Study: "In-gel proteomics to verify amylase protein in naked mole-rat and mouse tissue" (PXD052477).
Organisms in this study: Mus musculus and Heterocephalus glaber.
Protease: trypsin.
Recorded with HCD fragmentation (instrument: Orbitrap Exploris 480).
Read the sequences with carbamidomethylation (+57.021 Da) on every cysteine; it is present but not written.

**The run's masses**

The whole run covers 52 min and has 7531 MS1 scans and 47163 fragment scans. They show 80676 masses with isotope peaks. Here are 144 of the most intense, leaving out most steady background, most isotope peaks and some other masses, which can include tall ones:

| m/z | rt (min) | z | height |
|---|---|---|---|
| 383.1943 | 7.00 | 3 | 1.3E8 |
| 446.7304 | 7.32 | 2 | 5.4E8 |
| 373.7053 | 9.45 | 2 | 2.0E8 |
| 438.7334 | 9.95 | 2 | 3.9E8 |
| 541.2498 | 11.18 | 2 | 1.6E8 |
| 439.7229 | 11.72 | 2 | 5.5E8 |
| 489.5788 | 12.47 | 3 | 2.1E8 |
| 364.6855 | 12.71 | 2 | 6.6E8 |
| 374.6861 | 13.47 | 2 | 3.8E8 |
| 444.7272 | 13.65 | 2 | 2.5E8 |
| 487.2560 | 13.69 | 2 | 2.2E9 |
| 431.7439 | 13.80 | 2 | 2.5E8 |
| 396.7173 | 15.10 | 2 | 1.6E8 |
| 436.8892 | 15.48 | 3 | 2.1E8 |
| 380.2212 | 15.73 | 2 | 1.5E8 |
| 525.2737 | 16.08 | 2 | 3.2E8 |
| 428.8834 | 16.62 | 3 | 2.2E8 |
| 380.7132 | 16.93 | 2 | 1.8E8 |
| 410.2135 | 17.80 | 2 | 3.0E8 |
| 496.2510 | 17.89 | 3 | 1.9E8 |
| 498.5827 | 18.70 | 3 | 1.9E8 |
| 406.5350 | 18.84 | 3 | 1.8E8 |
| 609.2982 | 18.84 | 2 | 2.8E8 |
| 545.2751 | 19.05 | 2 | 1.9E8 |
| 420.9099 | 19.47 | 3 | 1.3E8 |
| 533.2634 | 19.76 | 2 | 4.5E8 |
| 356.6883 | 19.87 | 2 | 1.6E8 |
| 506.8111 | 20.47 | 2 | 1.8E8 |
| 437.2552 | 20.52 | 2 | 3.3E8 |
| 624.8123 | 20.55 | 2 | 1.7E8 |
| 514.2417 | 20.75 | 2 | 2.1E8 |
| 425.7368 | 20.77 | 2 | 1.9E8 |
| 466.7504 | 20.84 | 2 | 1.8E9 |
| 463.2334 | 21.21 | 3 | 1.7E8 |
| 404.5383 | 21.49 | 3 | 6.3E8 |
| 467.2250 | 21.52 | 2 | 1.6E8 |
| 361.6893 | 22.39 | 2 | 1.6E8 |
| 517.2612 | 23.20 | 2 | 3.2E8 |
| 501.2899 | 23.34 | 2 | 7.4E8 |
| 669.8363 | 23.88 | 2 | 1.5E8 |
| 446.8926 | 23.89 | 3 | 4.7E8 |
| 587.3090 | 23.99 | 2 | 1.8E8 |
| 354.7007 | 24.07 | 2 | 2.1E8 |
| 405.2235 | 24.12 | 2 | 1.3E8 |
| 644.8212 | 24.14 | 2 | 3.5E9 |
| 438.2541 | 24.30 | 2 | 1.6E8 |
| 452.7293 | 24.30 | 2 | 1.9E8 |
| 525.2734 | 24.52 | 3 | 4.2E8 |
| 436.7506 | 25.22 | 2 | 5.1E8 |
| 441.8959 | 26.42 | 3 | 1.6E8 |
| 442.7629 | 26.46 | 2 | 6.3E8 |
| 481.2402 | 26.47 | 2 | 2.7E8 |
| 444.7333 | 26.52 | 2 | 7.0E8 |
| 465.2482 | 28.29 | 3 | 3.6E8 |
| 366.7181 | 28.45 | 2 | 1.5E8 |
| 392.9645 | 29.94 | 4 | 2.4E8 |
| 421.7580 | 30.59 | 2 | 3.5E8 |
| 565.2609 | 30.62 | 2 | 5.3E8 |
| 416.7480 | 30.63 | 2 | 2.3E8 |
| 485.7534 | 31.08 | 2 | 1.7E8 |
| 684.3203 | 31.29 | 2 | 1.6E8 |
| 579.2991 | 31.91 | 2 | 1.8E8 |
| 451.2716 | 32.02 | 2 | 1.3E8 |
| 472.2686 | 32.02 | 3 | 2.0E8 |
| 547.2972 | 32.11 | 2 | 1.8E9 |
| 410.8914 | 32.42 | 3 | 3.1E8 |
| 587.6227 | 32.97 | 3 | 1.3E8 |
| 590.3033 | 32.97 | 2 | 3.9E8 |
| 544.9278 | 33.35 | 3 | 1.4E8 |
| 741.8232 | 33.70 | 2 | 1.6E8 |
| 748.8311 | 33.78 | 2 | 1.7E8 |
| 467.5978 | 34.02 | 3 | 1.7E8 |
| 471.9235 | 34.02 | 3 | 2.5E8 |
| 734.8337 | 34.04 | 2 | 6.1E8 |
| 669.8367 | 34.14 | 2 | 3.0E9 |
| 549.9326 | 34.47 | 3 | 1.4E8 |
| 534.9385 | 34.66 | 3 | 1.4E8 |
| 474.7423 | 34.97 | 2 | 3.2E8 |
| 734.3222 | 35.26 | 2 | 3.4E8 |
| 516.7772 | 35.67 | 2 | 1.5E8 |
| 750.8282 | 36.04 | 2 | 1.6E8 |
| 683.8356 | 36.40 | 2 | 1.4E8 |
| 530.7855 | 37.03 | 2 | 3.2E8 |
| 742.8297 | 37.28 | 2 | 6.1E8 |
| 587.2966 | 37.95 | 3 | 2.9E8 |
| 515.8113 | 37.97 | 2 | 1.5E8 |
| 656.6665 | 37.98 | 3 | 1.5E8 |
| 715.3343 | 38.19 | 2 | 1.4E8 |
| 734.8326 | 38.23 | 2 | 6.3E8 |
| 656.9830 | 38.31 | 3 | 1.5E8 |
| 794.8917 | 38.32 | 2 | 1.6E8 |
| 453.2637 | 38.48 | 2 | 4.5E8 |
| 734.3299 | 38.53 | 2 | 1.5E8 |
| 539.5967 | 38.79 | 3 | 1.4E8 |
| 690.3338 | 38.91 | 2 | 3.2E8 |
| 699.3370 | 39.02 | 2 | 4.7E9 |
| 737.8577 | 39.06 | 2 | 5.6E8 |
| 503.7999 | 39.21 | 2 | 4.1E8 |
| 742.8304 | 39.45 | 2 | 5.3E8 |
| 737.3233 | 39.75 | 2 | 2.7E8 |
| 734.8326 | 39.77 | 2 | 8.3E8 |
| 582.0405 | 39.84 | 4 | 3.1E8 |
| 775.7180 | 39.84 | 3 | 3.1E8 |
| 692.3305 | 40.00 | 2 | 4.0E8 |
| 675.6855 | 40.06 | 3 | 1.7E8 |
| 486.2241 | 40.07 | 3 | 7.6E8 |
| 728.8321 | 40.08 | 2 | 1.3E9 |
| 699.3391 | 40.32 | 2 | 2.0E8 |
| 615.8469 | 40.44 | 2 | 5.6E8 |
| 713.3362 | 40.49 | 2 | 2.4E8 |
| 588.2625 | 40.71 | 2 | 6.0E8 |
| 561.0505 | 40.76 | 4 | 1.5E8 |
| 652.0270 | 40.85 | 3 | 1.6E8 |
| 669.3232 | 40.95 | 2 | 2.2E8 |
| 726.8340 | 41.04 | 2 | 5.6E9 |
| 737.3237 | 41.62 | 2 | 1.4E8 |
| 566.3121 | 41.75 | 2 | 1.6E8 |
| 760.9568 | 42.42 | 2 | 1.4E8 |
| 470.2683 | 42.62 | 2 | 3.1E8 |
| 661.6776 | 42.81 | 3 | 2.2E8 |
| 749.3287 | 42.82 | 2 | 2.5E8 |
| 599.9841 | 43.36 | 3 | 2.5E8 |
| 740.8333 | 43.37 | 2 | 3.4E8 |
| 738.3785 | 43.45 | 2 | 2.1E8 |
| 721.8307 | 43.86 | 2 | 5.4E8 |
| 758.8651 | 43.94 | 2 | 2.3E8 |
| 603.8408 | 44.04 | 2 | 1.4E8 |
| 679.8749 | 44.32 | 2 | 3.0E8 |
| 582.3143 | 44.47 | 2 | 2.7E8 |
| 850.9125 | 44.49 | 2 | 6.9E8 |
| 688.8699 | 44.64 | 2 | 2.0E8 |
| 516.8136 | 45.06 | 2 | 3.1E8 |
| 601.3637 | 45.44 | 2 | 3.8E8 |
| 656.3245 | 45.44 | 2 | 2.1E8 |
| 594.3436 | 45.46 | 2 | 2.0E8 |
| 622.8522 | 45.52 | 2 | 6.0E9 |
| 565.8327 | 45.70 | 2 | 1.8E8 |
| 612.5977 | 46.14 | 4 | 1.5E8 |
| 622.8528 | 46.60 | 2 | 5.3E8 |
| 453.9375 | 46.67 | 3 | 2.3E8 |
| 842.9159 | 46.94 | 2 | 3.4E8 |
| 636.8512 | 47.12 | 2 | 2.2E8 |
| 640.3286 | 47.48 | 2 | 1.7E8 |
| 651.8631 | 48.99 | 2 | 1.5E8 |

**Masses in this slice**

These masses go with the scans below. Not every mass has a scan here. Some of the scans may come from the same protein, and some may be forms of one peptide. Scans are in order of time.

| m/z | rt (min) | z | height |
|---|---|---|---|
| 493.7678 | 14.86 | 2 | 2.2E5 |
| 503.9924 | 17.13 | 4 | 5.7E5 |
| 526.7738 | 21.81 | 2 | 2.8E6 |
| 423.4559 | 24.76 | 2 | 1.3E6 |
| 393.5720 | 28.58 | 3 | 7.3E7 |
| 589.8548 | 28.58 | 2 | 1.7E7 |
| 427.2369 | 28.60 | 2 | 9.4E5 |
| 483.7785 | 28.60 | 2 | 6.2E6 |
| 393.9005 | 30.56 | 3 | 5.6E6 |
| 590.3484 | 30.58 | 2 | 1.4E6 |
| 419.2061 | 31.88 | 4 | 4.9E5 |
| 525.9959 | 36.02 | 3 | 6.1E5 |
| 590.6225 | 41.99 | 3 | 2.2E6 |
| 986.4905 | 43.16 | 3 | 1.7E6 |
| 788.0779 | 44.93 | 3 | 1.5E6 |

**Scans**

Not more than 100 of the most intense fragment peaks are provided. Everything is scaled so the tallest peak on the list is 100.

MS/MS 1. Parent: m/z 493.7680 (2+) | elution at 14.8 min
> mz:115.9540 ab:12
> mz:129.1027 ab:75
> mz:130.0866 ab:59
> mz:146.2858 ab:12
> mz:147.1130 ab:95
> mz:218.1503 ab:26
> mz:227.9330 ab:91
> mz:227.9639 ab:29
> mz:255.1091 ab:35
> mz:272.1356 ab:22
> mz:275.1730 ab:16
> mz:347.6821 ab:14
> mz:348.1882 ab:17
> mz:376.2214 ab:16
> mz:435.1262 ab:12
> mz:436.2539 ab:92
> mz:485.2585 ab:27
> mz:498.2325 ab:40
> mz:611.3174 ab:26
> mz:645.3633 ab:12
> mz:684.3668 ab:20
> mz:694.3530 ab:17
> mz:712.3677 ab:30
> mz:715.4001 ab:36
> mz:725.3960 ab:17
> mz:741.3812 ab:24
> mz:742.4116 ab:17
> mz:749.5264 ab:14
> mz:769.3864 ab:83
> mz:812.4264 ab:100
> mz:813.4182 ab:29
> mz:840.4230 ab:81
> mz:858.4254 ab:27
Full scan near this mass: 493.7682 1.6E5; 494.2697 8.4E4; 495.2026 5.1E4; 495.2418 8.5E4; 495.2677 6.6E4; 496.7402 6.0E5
Annotated peaks: 147.1130 -> y1, 275.1730 -> y2, 376.2214 -> y3, 715.4001 -> y6, 272.1356 -> b2, 498.2325 -> b4, 611.3174 -> b5, 712.3677 -> b6, 840.4230 -> b7, 129.1027 -> y1-H2O, 130.0866 -> y1-NH3, 812.4264 -> y7-H2O, 255.1091 -> b2-NH3, 694.3530 -> b6-H2O, 347.6821 -> b6-H2O 2+, 684.3668 -> a6, 485.2585 -> prec-NH3 2+
Putative peptide: RDPEITQK
Posterior probability: 98%
From: Usherin (Ush2a, A0AAX6QJC3, Heterocephalus glaber)

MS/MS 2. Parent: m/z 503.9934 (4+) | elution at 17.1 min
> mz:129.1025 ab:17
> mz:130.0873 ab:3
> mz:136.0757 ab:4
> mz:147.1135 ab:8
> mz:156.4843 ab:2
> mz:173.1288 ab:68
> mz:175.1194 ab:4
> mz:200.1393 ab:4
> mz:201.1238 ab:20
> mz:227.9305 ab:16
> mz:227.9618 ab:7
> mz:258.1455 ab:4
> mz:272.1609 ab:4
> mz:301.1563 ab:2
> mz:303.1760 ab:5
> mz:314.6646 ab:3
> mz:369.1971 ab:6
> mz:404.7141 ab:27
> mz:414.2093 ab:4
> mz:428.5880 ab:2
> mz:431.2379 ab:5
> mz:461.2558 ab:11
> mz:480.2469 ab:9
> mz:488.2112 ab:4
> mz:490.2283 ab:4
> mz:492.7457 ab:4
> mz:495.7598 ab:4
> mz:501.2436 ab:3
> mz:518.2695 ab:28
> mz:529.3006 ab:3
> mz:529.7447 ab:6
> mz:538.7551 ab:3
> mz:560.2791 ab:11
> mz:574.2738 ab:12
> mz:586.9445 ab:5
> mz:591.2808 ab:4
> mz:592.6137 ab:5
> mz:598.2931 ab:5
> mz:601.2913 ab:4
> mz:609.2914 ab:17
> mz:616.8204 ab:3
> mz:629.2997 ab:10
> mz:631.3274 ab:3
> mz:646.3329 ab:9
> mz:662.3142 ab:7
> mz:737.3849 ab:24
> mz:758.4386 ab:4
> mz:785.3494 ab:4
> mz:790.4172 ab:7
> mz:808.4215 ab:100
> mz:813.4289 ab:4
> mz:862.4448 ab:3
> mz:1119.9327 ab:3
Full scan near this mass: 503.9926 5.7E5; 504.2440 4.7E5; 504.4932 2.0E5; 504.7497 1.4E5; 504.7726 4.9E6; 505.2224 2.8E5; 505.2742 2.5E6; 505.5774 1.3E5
Annotated peaks: none
Putative peptide: no peptide assigned

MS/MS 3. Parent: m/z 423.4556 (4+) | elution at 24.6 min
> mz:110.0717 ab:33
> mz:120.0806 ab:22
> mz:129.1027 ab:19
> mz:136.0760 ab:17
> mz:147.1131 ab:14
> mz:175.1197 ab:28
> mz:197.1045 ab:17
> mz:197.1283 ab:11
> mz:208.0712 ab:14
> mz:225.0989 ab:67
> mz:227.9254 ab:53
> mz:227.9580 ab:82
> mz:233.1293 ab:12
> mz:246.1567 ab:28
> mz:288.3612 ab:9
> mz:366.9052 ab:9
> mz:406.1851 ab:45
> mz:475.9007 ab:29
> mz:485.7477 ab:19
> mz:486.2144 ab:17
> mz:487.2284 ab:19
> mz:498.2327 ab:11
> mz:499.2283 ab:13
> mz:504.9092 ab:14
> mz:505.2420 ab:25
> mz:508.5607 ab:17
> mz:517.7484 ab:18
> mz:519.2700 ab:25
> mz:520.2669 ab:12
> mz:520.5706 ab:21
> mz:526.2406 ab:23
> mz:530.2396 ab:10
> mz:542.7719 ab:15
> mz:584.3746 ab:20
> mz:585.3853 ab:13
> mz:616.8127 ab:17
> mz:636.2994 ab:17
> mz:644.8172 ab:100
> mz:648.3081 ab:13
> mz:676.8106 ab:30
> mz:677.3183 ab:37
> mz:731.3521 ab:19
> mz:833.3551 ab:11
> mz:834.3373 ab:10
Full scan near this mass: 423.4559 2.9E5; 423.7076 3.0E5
Annotated peaks: 175.1197 -> y1, 246.1567 -> y2, 406.1851 -> y3, 519.2700 -> y4, 731.3521 -> y6, 517.7484 -> y8 2+, 648.3081 -> y10 2+, 676.8106 -> y11 2+, 526.2406 -> y13 3+, 485.7477 -> y8-CH4SO 2+, 644.8172 -> y11-CH4SO 2+, 110.0717 -> H immonium, 120.0806 -> F immonium, 677.3183 -> y11 2+ 13C
Putative peptide: ISHGFNM[Oxidation]RPDLCAR selected as M+1
Posterior probability: 99%
From: 2-amino-3-carboxymuconate-6-semialdehyde decarboxylase (ACMSD, A0A0P6J9M5, Heterocephalus glaber)

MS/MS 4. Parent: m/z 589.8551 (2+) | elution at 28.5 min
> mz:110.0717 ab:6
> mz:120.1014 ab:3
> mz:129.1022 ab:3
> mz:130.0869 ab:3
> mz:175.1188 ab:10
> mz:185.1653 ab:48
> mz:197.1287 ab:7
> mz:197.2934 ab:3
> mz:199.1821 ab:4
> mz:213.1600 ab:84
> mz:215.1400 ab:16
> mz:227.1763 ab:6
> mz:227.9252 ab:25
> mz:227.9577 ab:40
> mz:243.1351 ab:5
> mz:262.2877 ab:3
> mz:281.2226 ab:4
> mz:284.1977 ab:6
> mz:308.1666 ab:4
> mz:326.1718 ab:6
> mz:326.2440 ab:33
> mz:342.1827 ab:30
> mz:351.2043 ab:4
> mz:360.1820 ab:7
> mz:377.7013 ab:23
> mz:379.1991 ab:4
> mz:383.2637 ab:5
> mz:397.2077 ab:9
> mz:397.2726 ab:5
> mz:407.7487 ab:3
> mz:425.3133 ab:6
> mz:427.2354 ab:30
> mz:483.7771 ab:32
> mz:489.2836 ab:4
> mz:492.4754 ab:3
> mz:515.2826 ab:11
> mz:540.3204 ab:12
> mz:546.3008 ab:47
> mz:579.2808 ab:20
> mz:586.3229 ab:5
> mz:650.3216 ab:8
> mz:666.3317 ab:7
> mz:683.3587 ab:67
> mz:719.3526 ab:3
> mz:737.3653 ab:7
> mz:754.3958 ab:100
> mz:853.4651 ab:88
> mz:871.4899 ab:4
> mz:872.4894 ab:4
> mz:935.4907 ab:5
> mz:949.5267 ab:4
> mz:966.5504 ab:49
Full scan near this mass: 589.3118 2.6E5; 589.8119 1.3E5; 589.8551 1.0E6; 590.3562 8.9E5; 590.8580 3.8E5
Annotated peaks: 175.1188 -> y1, 489.2836 -> y4, 546.3008 -> y5, 683.3587 -> y6, 342.1827 -> y6 2+, 754.3958 -> y7, 377.7013 -> y7 2+, 853.4651 -> y8, 427.2354 -> y8 2+, 966.5504 -> y9, 483.7771 -> y9 2+, 540.3204 -> y10 2+, 213.1600 -> b2, 326.2440 -> b3, 425.3133 -> b4, 666.3317 -> y6-NH3, 737.3653 -> y7-NH3, 949.5267 -> y9-NH3, 185.1653 -> a2, 199.1821 -> internal LI-CO, 227.1763 -> internal LI, 284.1977 -> internal IVA, 110.0717 -> H immonium
Putative peptide: VLIVAHGNSLR
Posterior probability: 99%
From: Phosphoglycerate mutase (PGAM1, A0A0P6JG15, Heterocephalus glaber)

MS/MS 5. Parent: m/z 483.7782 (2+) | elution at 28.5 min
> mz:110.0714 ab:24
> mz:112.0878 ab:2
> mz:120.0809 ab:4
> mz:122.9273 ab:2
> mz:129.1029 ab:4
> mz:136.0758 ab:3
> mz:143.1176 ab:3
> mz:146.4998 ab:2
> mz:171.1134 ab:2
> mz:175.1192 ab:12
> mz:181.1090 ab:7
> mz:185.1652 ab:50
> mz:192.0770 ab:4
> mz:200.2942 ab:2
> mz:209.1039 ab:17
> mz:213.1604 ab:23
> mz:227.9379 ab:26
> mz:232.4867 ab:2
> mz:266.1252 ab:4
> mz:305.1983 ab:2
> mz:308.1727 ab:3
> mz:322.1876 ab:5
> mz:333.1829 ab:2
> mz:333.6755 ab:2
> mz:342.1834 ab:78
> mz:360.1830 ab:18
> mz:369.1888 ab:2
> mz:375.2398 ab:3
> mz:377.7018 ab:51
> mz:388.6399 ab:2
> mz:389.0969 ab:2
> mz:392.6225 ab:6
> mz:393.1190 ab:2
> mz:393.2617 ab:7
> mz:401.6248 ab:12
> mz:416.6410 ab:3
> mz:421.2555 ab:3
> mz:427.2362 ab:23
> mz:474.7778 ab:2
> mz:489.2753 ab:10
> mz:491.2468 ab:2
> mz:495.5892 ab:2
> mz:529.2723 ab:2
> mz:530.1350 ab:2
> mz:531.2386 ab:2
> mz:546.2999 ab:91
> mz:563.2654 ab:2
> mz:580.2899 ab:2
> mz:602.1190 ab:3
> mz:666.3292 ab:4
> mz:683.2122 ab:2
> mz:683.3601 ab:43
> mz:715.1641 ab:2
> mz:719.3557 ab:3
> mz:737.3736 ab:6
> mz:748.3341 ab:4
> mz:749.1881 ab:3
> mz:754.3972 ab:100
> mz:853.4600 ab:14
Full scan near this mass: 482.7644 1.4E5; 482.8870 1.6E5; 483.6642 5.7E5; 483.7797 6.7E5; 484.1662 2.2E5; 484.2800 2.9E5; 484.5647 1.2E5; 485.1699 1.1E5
Relative to scan 4, this peptide measures about 212.15 Da lighter. The two peak together, so the shorter may have broken off the longer in the ion source. Shared peaks include scan 4's y4, y5, y6, y6 2+, y7, y7 2+, y8 and y8 2+. Shifted by that mass: scan 4's b4 to 213.1604 (b2 here).
Annotated peaks: 175.1192 -> y1, 375.2398 -> y3, 489.2753 -> y4, 546.2999 -> y5, 683.3601 -> y6, 342.1834 -> y6 2+, 754.3972 -> y7, 377.7018 -> y7 2+, 853.4600 -> y8, 427.2362 -> y8 2+, 213.1604 -> b2, 421.2555 -> b4, 529.2723 -> y5-NH3, 666.3292 -> y6-NH3, 737.3736 -> y7-NH3, 369.1888 -> y7-NH3 2+, 185.1652 -> a2, 393.2617 -> a4, 474.7778 -> prec-H2O 2+, 143.1176 -> internal VA-CO, 171.1134 -> internal VA, 181.1090 -> internal AH-CO, 209.1039 -> internal AH, 266.1252 -> internal AHG, 308.1727 -> internal VAH, 110.0714 -> H immonium, 112.0878 -> R-NH3 immonium
Putative peptide: IVAHGNSLR
Posterior probability: 99%
From: Phosphoglycerate mutase (PGAM1, A0A0P6JG15, Heterocephalus glaber)

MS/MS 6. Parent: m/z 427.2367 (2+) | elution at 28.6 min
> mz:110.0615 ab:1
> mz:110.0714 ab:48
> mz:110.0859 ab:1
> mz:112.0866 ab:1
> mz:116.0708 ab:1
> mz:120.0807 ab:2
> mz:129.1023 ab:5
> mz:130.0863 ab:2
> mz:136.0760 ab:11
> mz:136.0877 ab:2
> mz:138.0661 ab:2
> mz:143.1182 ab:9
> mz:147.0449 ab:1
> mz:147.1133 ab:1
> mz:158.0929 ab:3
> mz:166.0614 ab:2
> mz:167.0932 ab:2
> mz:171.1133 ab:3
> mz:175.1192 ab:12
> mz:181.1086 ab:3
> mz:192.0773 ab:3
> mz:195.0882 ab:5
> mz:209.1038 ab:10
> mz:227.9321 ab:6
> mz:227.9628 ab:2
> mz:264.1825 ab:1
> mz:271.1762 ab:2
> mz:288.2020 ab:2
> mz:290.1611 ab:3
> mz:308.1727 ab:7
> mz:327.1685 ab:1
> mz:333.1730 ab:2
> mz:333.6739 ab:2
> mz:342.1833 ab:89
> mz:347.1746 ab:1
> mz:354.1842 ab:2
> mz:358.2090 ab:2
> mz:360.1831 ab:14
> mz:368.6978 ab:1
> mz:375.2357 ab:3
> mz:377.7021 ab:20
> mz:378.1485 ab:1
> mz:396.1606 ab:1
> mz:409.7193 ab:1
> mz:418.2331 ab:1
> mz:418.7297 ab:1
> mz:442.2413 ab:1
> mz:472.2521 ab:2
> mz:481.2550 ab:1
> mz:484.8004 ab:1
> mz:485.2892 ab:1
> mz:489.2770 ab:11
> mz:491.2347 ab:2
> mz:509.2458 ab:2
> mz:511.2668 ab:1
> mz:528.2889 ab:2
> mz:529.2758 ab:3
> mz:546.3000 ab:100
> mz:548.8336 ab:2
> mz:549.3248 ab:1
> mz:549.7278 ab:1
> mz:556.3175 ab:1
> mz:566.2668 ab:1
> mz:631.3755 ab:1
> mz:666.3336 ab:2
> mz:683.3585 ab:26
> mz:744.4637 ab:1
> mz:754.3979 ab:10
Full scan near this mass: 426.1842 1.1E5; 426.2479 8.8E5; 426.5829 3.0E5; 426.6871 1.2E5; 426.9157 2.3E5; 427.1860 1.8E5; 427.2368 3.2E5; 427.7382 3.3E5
Relative to scan 5, this peptide measures about 113.08 Da lighter. The two peak together, so the shorter may have broken off the longer in the ion source. The peaks in common include that scan's y1, y3, y4, y5, y6, y6 2+, y7 and y7 2+. Moved by the same mass: scan 5's b4 to 308.1727 (b3 here).
Annotated peaks: 175.1192 -> y1, 288.2020 -> y2, 375.2357 -> y3, 489.2770 -> y4, 546.3000 -> y5, 683.3585 -> y6, 342.1833 -> y6 2+, 754.3979 -> y7, 377.7021 -> y7 2+, 171.1133 -> b2, 308.1727 -> b3, 566.2668 -> b6, 158.0929 -> y1-NH3, 271.1762 -> y2-NH3, 358.2090 -> y3-NH3, 472.2521 -> y4-NH3, 528.2889 -> y5-H2O, 529.2758 -> y5-NH3, 666.3336 -> y6-NH3, 333.6739 -> y6-NH3 2+, 368.6978 -> y7-H2O 2+, 290.1611 -> b3-H2O, 143.1182 -> a2, 418.2331 -> prec-H2O 2+, 167.0932 -> internal HG-CO, 181.1086 -> internal AH-CO, 195.0882 -> internal HG, 209.1038 -> internal AH, 396.1606 -> internal HGNS, 110.0714 -> H immonium, 112.0866 -> R-NH3 immonium
Putative peptide: VAHGNSLR
Posterior probability: 99%
From: Phosphoglycerate mutase (PGAM1, A0A0P6JG15, Heterocephalus glaber)

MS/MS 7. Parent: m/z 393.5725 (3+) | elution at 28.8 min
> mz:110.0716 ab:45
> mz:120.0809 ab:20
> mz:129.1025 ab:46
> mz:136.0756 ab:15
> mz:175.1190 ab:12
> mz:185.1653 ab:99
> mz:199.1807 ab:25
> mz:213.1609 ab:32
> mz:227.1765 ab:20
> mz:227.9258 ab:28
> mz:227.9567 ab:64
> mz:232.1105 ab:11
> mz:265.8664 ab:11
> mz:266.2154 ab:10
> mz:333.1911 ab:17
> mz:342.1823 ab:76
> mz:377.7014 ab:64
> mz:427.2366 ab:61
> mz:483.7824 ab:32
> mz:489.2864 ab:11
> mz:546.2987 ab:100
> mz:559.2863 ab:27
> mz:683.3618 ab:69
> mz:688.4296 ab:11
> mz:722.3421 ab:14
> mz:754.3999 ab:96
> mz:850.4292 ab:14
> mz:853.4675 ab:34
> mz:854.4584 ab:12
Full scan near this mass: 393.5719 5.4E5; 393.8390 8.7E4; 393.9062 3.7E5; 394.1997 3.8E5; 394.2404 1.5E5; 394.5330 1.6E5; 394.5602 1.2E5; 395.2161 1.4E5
The same neutral mass as scan 4, at another charge and at about the same time. Shared peaks include scan 4's y5, y6, y6 2+, y7, y7 2+, y8, y8 2+ and y9 2+.
Annotated peaks: 175.1190 -> y1, 489.2864 -> y4, 546.2987 -> y5, 683.3618 -> y6, 342.1823 -> y6 2+, 754.3999 -> y7, 377.7014 -> y7 2+, 853.4675 -> y8, 427.2366 -> y8 2+, 483.7824 -> y9 2+, 213.1609 -> b2, 185.1653 -> a2, 199.1807 -> internal LI-CO, 227.1765 -> internal LI, 110.0716 -> H immonium
Putative peptide: VLIVAHGNSLR
Posterior probability: 99%
From: Phosphoglycerate mutase (PGAM1, A0A0P6JG15, Heterocephalus glaber)

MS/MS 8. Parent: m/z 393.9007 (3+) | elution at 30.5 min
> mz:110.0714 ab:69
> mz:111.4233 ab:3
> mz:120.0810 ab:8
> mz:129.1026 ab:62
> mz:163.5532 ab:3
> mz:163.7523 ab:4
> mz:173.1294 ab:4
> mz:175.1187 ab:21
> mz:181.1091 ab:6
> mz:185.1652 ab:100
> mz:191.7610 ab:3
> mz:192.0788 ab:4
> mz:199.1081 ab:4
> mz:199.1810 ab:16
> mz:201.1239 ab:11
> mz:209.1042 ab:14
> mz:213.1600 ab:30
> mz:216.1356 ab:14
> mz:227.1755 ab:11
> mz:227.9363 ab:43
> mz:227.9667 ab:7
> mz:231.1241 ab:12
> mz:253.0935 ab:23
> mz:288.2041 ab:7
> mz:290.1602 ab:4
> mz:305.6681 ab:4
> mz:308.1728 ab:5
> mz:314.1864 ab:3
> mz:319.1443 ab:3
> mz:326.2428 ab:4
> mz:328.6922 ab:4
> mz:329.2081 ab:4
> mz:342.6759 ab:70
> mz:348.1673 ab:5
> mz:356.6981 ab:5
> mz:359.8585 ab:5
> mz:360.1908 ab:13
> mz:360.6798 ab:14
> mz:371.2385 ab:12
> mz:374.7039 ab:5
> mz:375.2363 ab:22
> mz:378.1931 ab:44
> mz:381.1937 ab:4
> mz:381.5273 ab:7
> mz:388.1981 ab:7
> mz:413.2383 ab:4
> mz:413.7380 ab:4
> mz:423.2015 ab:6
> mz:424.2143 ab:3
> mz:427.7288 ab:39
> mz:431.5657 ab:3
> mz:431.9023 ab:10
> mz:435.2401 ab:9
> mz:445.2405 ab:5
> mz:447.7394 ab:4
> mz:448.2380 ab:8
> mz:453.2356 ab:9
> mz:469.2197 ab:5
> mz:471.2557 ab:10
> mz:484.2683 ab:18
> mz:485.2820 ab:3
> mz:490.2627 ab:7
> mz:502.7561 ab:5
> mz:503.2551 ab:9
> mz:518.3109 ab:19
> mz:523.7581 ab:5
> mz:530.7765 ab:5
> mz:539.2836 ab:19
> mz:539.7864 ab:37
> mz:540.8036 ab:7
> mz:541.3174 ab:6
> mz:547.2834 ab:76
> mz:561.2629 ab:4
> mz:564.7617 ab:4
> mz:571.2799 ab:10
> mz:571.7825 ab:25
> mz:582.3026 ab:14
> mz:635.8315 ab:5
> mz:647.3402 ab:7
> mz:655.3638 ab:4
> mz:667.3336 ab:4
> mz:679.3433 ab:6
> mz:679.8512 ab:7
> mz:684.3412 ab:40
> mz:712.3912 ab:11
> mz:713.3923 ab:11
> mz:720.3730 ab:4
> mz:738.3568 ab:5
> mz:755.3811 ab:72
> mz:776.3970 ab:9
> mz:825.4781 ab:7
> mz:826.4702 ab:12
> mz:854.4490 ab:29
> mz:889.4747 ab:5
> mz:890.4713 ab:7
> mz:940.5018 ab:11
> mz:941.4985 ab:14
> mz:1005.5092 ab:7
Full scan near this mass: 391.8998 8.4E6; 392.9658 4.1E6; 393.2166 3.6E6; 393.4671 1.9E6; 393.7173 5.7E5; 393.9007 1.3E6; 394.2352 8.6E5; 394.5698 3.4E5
Against scan 7, this peptide measures about 0.98 Da heavier. Shared peaks include that scan's b2 and y1. Moved by the same mass, divided by the ion's charge: that scan's y4 to 490.2627, y5 to 547.2834, y6 to 684.3412, y6 2+ to 342.6759, y7 to 755.3811.
Annotated peaks: 175.1187 -> y1, 288.2041 -> y2, 375.2363 -> y3, 490.2627 -> y4, 547.2834 -> y5, 684.3412 -> y6, 342.6759 -> y6 2+, 755.3811 -> y7, 378.1931 -> y7 2+, 854.4490 -> y8, 427.7288 -> y8 2+, 484.2683 -> y9 2+, 213.1600 -> b2, 326.2428 -> b3, 738.3568 -> y7-NH3, 185.1652 -> a2, 173.1294 -> internal SL-CO, 181.1091 -> internal AH-CO, 199.1810 -> internal LI-CO, 201.1239 -> internal SL, 209.1042 -> internal AH, 227.1755 -> internal LI, 308.1728 -> internal VAH, 110.0714 -> H immonium
Putative peptide: VLIVAHGN[Deamidated]SLR
Posterior probability: 99%
From: Phosphoglycerate mutase (PGAM1, A0A0P6JG15, Heterocephalus glaber)

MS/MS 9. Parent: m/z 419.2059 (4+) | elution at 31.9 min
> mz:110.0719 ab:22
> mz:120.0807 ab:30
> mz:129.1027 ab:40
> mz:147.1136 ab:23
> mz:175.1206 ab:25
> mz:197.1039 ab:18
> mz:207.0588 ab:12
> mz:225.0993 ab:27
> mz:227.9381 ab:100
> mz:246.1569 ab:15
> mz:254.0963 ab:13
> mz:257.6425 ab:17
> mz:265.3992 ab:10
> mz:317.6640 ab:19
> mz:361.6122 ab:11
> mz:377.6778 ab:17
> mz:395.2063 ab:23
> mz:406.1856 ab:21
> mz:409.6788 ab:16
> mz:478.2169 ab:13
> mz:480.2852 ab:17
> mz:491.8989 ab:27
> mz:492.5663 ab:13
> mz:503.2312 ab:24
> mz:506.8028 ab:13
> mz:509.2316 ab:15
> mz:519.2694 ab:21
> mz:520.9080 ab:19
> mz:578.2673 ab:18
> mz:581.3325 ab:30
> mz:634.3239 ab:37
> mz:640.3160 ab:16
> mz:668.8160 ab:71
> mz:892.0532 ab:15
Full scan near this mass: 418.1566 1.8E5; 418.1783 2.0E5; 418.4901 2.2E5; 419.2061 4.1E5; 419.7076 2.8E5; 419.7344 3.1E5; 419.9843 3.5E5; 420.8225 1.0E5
Annotated peaks: 175.1206 -> y1, 246.1569 -> y2, 406.1856 -> y3, 519.2694 -> y4, 640.3160 -> y10 2+, 668.8160 -> y11 2+, 491.8989 -> y12 3+, 520.9080 -> y13 3+, 395.2063 -> b4, 578.2673 -> b10 2+, 110.0719 -> H immonium, 120.0807 -> F immonium
Putative peptide: ISHGFNMRPDLCAR
Posterior probability: 99%
From: 2-amino-3-carboxymuconate-6-semialdehyde decarboxylase (ACMSD, A0A0P6J9M5, Heterocephalus glaber)

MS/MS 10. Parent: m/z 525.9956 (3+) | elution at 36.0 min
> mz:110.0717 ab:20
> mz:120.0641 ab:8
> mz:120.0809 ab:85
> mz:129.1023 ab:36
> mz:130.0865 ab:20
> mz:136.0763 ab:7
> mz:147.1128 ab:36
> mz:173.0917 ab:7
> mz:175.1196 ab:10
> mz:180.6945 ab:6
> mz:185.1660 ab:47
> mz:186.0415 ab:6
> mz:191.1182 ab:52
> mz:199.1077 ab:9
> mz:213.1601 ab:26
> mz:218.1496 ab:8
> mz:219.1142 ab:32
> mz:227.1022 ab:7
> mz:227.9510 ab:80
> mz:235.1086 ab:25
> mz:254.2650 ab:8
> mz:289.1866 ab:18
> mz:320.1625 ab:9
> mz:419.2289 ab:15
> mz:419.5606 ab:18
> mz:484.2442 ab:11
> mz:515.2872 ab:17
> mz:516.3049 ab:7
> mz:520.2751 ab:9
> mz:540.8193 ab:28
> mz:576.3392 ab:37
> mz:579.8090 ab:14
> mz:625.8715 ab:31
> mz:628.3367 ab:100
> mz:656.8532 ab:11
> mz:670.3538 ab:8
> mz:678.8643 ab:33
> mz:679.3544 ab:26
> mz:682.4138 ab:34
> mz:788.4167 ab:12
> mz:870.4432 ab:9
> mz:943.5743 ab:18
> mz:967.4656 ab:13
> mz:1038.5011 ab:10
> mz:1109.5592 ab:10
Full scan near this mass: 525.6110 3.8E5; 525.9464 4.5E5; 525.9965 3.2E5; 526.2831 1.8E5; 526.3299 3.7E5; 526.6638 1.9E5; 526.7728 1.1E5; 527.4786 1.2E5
Compared with scan 7, the neutral mass is about 397.27 Da heavier. The peaks in common include that scan's b2. Shifted by that mass, divided by the ion's charge: that scan's y5 to 943.5743 (y9 here), y6 2+ to 540.8193 (y10 2+ here), y7 2+ to 576.3392 (y11 2+ here), y8 2+ to 625.8715 (y12 2+ here), y9 2+ to 682.4138 (y13 2+ here).
Annotated peaks: 147.1128 -> y1, 943.5743 -> y9, 540.8193 -> y10 2+, 576.3392 -> y11 2+, 625.8715 -> y12 2+, 682.4138 -> y13 2+, 213.1601 -> b2, 129.1023 -> y1-H2O, 130.0865 -> y1-NH3, 185.1660 -> a2, 110.0717 -> H immonium
Putative peptide: VLIVAHGNSLRGIVK
Posterior probability: 90%
From: Phosphoglycerate mutase (PGAM1, A0A0P6JG15, Heterocephalus glaber)

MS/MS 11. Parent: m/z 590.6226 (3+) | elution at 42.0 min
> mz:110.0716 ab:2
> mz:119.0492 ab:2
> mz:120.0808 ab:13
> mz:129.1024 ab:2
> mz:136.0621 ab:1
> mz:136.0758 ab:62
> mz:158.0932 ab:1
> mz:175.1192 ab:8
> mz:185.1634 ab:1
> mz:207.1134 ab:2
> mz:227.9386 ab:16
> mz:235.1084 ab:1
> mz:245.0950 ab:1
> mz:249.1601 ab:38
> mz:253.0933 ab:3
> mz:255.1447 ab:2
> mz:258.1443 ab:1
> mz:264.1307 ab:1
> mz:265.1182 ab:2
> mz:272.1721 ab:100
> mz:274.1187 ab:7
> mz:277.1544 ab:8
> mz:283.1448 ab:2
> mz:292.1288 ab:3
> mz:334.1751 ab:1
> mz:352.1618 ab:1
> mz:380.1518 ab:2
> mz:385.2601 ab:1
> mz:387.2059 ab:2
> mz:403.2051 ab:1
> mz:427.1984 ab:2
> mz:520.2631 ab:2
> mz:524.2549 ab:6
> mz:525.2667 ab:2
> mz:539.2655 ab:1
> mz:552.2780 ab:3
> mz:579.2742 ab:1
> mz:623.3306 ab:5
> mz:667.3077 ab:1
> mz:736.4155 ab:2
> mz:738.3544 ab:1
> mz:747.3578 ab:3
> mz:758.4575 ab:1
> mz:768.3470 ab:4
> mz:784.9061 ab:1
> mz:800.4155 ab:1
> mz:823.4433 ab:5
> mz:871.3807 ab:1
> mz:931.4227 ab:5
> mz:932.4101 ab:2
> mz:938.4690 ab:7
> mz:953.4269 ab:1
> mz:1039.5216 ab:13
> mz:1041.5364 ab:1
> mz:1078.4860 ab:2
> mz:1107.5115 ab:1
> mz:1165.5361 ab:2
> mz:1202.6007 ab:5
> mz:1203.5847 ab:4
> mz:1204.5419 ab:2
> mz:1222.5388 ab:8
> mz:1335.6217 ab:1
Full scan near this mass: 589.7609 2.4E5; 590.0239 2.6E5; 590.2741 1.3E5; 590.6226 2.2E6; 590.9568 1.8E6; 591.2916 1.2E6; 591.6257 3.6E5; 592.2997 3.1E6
Annotated peaks: 175.1192 -> y1, 272.1721 -> y2, 387.2059 -> y3, 524.2549 -> y4, 623.3306 -> y5, 736.4155 -> y6, 823.4433 -> y7, 938.4690 -> y8, 1039.5216 -> y9, 520.2631 -> y9 2+, 1202.6007 -> y10, 747.3578 -> y13 2+, 277.1544 -> b2, 334.1751 -> b3, 158.0932 -> y1-NH3, 255.1447 -> y2-NH3, 738.3544 -> y13-H2O 2+, 403.2051 -> b4-H2O, 249.1601 -> a2, 207.1134 -> internal SF-CO, 235.1084 -> internal SF, 253.0933 -> internal HD, 258.1443 -> internal LGS, 265.1182 -> internal YT, 274.1187 -> internal GSF-H2O, 292.1288 -> internal GSF, 352.1618 -> internal VHD, 110.0716 -> H immonium, 120.0808 -> F immonium, 136.0758 -> Y immonium
Putative peptide: YLGSFYTDSLVHDPR
Posterior probability: 99%
From: 2-amino-3-carboxymuconate-6-semialdehyde decarboxylase (ACMSD, A0A0P6J9M5, Heterocephalus glaber)

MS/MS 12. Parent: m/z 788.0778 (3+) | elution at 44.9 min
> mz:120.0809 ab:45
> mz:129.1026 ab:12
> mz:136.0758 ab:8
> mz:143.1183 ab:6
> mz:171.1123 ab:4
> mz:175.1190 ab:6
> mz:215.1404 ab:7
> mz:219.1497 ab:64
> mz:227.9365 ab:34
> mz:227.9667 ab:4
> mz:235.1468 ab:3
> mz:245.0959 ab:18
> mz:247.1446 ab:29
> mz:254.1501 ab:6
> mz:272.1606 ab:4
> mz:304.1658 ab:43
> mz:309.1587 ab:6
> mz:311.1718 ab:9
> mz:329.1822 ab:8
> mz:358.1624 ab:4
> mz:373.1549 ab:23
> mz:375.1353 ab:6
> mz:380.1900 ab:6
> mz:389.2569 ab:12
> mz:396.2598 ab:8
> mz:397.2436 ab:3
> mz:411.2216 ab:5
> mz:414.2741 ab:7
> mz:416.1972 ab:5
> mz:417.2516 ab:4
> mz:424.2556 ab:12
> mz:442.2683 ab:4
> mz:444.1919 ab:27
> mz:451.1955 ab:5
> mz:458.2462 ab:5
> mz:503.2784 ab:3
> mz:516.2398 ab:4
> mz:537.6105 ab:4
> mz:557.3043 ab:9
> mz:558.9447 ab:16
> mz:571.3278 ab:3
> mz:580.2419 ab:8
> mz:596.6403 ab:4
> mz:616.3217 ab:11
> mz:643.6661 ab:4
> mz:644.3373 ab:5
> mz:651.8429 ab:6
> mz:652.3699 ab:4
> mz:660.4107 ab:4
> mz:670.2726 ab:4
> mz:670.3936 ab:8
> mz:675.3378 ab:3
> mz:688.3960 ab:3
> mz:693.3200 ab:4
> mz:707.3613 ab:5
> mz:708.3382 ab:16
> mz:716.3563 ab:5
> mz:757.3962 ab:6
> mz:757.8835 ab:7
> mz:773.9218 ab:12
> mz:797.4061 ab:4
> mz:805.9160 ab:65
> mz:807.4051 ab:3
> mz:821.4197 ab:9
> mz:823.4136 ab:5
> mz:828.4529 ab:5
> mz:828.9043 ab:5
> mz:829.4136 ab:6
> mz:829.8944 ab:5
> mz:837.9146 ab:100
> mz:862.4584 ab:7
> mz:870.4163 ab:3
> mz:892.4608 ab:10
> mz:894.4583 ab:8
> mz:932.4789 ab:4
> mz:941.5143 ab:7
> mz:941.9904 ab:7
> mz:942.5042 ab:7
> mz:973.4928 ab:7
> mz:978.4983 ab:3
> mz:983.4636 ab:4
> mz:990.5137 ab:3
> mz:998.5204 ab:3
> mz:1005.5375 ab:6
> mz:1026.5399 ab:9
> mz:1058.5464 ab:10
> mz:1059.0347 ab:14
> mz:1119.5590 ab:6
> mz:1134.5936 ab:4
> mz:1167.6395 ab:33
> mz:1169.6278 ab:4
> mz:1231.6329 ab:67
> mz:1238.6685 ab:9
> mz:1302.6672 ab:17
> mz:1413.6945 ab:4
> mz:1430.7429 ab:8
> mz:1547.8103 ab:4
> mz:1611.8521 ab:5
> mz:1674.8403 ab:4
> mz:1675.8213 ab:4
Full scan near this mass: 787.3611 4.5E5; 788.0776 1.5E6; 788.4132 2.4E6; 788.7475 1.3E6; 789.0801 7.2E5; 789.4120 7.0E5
Annotated peaks: 175.1190 -> y1, 451.1955 -> y3, 580.2419 -> y4, 708.3382 -> y5, 821.4197 -> y6, 892.4608 -> y7, 1005.5375 -> y8, 503.2784 -> y8 2+, 1134.5936 -> y9, 1231.6329 -> y10, 616.3217 -> y10 2+, 1302.6672 -> y11, 651.8429 -> y11 2+, 1430.7429 -> y12, 1674.8403 -> y14, 837.9146 -> y14 2+, 894.4583 -> y15 2+, 973.4928 -> y17 2+, 1058.5464 -> y19 2+, 247.1446 -> b2, 304.1658 -> b3, 417.2516 -> b4, 688.3960 -> b7, 932.4789 -> b9, 516.2398 -> y4-CH4SO, 644.3373 -> y5-CH4SO, 1167.6395 -> y10-CH4SO, 1413.6945 -> y12-NH3, 707.3613 -> y12-NH3 2+, 805.9160 -> y14-CH4SO 2+, 828.9043 -> y14-H2O 2+, 829.4136 -> y14-NH3 2+, 862.4584 -> y15-CH4SO 2+, 1026.5399 -> y19-CH4SO 2+, 557.3043 -> b6-H2O, 670.3936 -> b7-H2O, 219.1497 -> a2, 389.2569 -> a4, 660.4107 -> a7, 143.1183 -> internal GL-CO, 171.1123 -> internal GL, 215.1404 -> internal TL, 245.0959 -> internal PM[Oxidation], 254.1501 -> internal LGT-H2O, 272.1606 -> internal LGT, 329.1822 -> internal GLGT, 373.1549 -> internal PM[Oxidation]Q, 411.2216 -> internal APEL, 442.2683 -> internal AIKE, 444.1919 -> internal PM[Oxidation]QA, 120.0809 -> F immonium
Putative peptide: FVGLGTLPM[Oxidation]QAPELAIKEM[Oxidation]ER
Posterior probability: 99%
From: 2-amino-3-carboxymuconate-6-semialdehyde decarboxylase (ACMSD, A0A0P6J9M5, Heterocephalus glaber)

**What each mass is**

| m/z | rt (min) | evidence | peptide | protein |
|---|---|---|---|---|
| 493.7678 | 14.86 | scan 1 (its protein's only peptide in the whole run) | RDPEITQK | Ush2a (rests on one peptide) |
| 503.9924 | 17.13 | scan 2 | unassigned | - |
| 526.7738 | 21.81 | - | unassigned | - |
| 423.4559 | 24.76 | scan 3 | ISHGFNM[Oxidation]RPDLCAR selected as M+1 | ACMSD |
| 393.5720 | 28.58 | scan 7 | VLIVAHGNSLR | PGAM1 |
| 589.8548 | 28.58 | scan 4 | VLIVAHGNSLR | PGAM1 |
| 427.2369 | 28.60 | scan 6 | VAHGNSLR | PGAM1 |
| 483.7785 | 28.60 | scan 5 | IVAHGNSLR | PGAM1 |
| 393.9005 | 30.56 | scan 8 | VLIVAHGN[Deamidated]SLR | PGAM1 |
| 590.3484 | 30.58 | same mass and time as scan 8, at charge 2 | VLIVAHGN[Deamidated]SLR | PGAM1 |
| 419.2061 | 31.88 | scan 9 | ISHGFNMRPDLCAR | ACMSD |
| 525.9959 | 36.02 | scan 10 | VLIVAHGNSLRGIVK | PGAM1 |
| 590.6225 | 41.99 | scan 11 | YLGSFYTDSLVHDPR | ACMSD |
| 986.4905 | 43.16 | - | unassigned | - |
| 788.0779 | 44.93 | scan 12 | FVGLGTLPM[Oxidation]QAPELAIKEM[Oxidation]ER | ACMSD |

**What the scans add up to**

- Scans 3, 9, 11 and 12: 3 peptides of 2-amino-3-carboxymuconate-6-semialdehyde decarboxylase (ACMSD, A0A0P6J9M5, Heterocephalus glaber). These scans cover residues 113-133, 238-251 and 260-274 of its 338 residues.
- Scans 4, 5, 6, 7, 8 and 10: 4 peptides of Phosphoglycerate mutase (PGAM1, A0A0P6JG15, Heterocephalus glaber). These scans cover residues 181-195 of its 254 residues.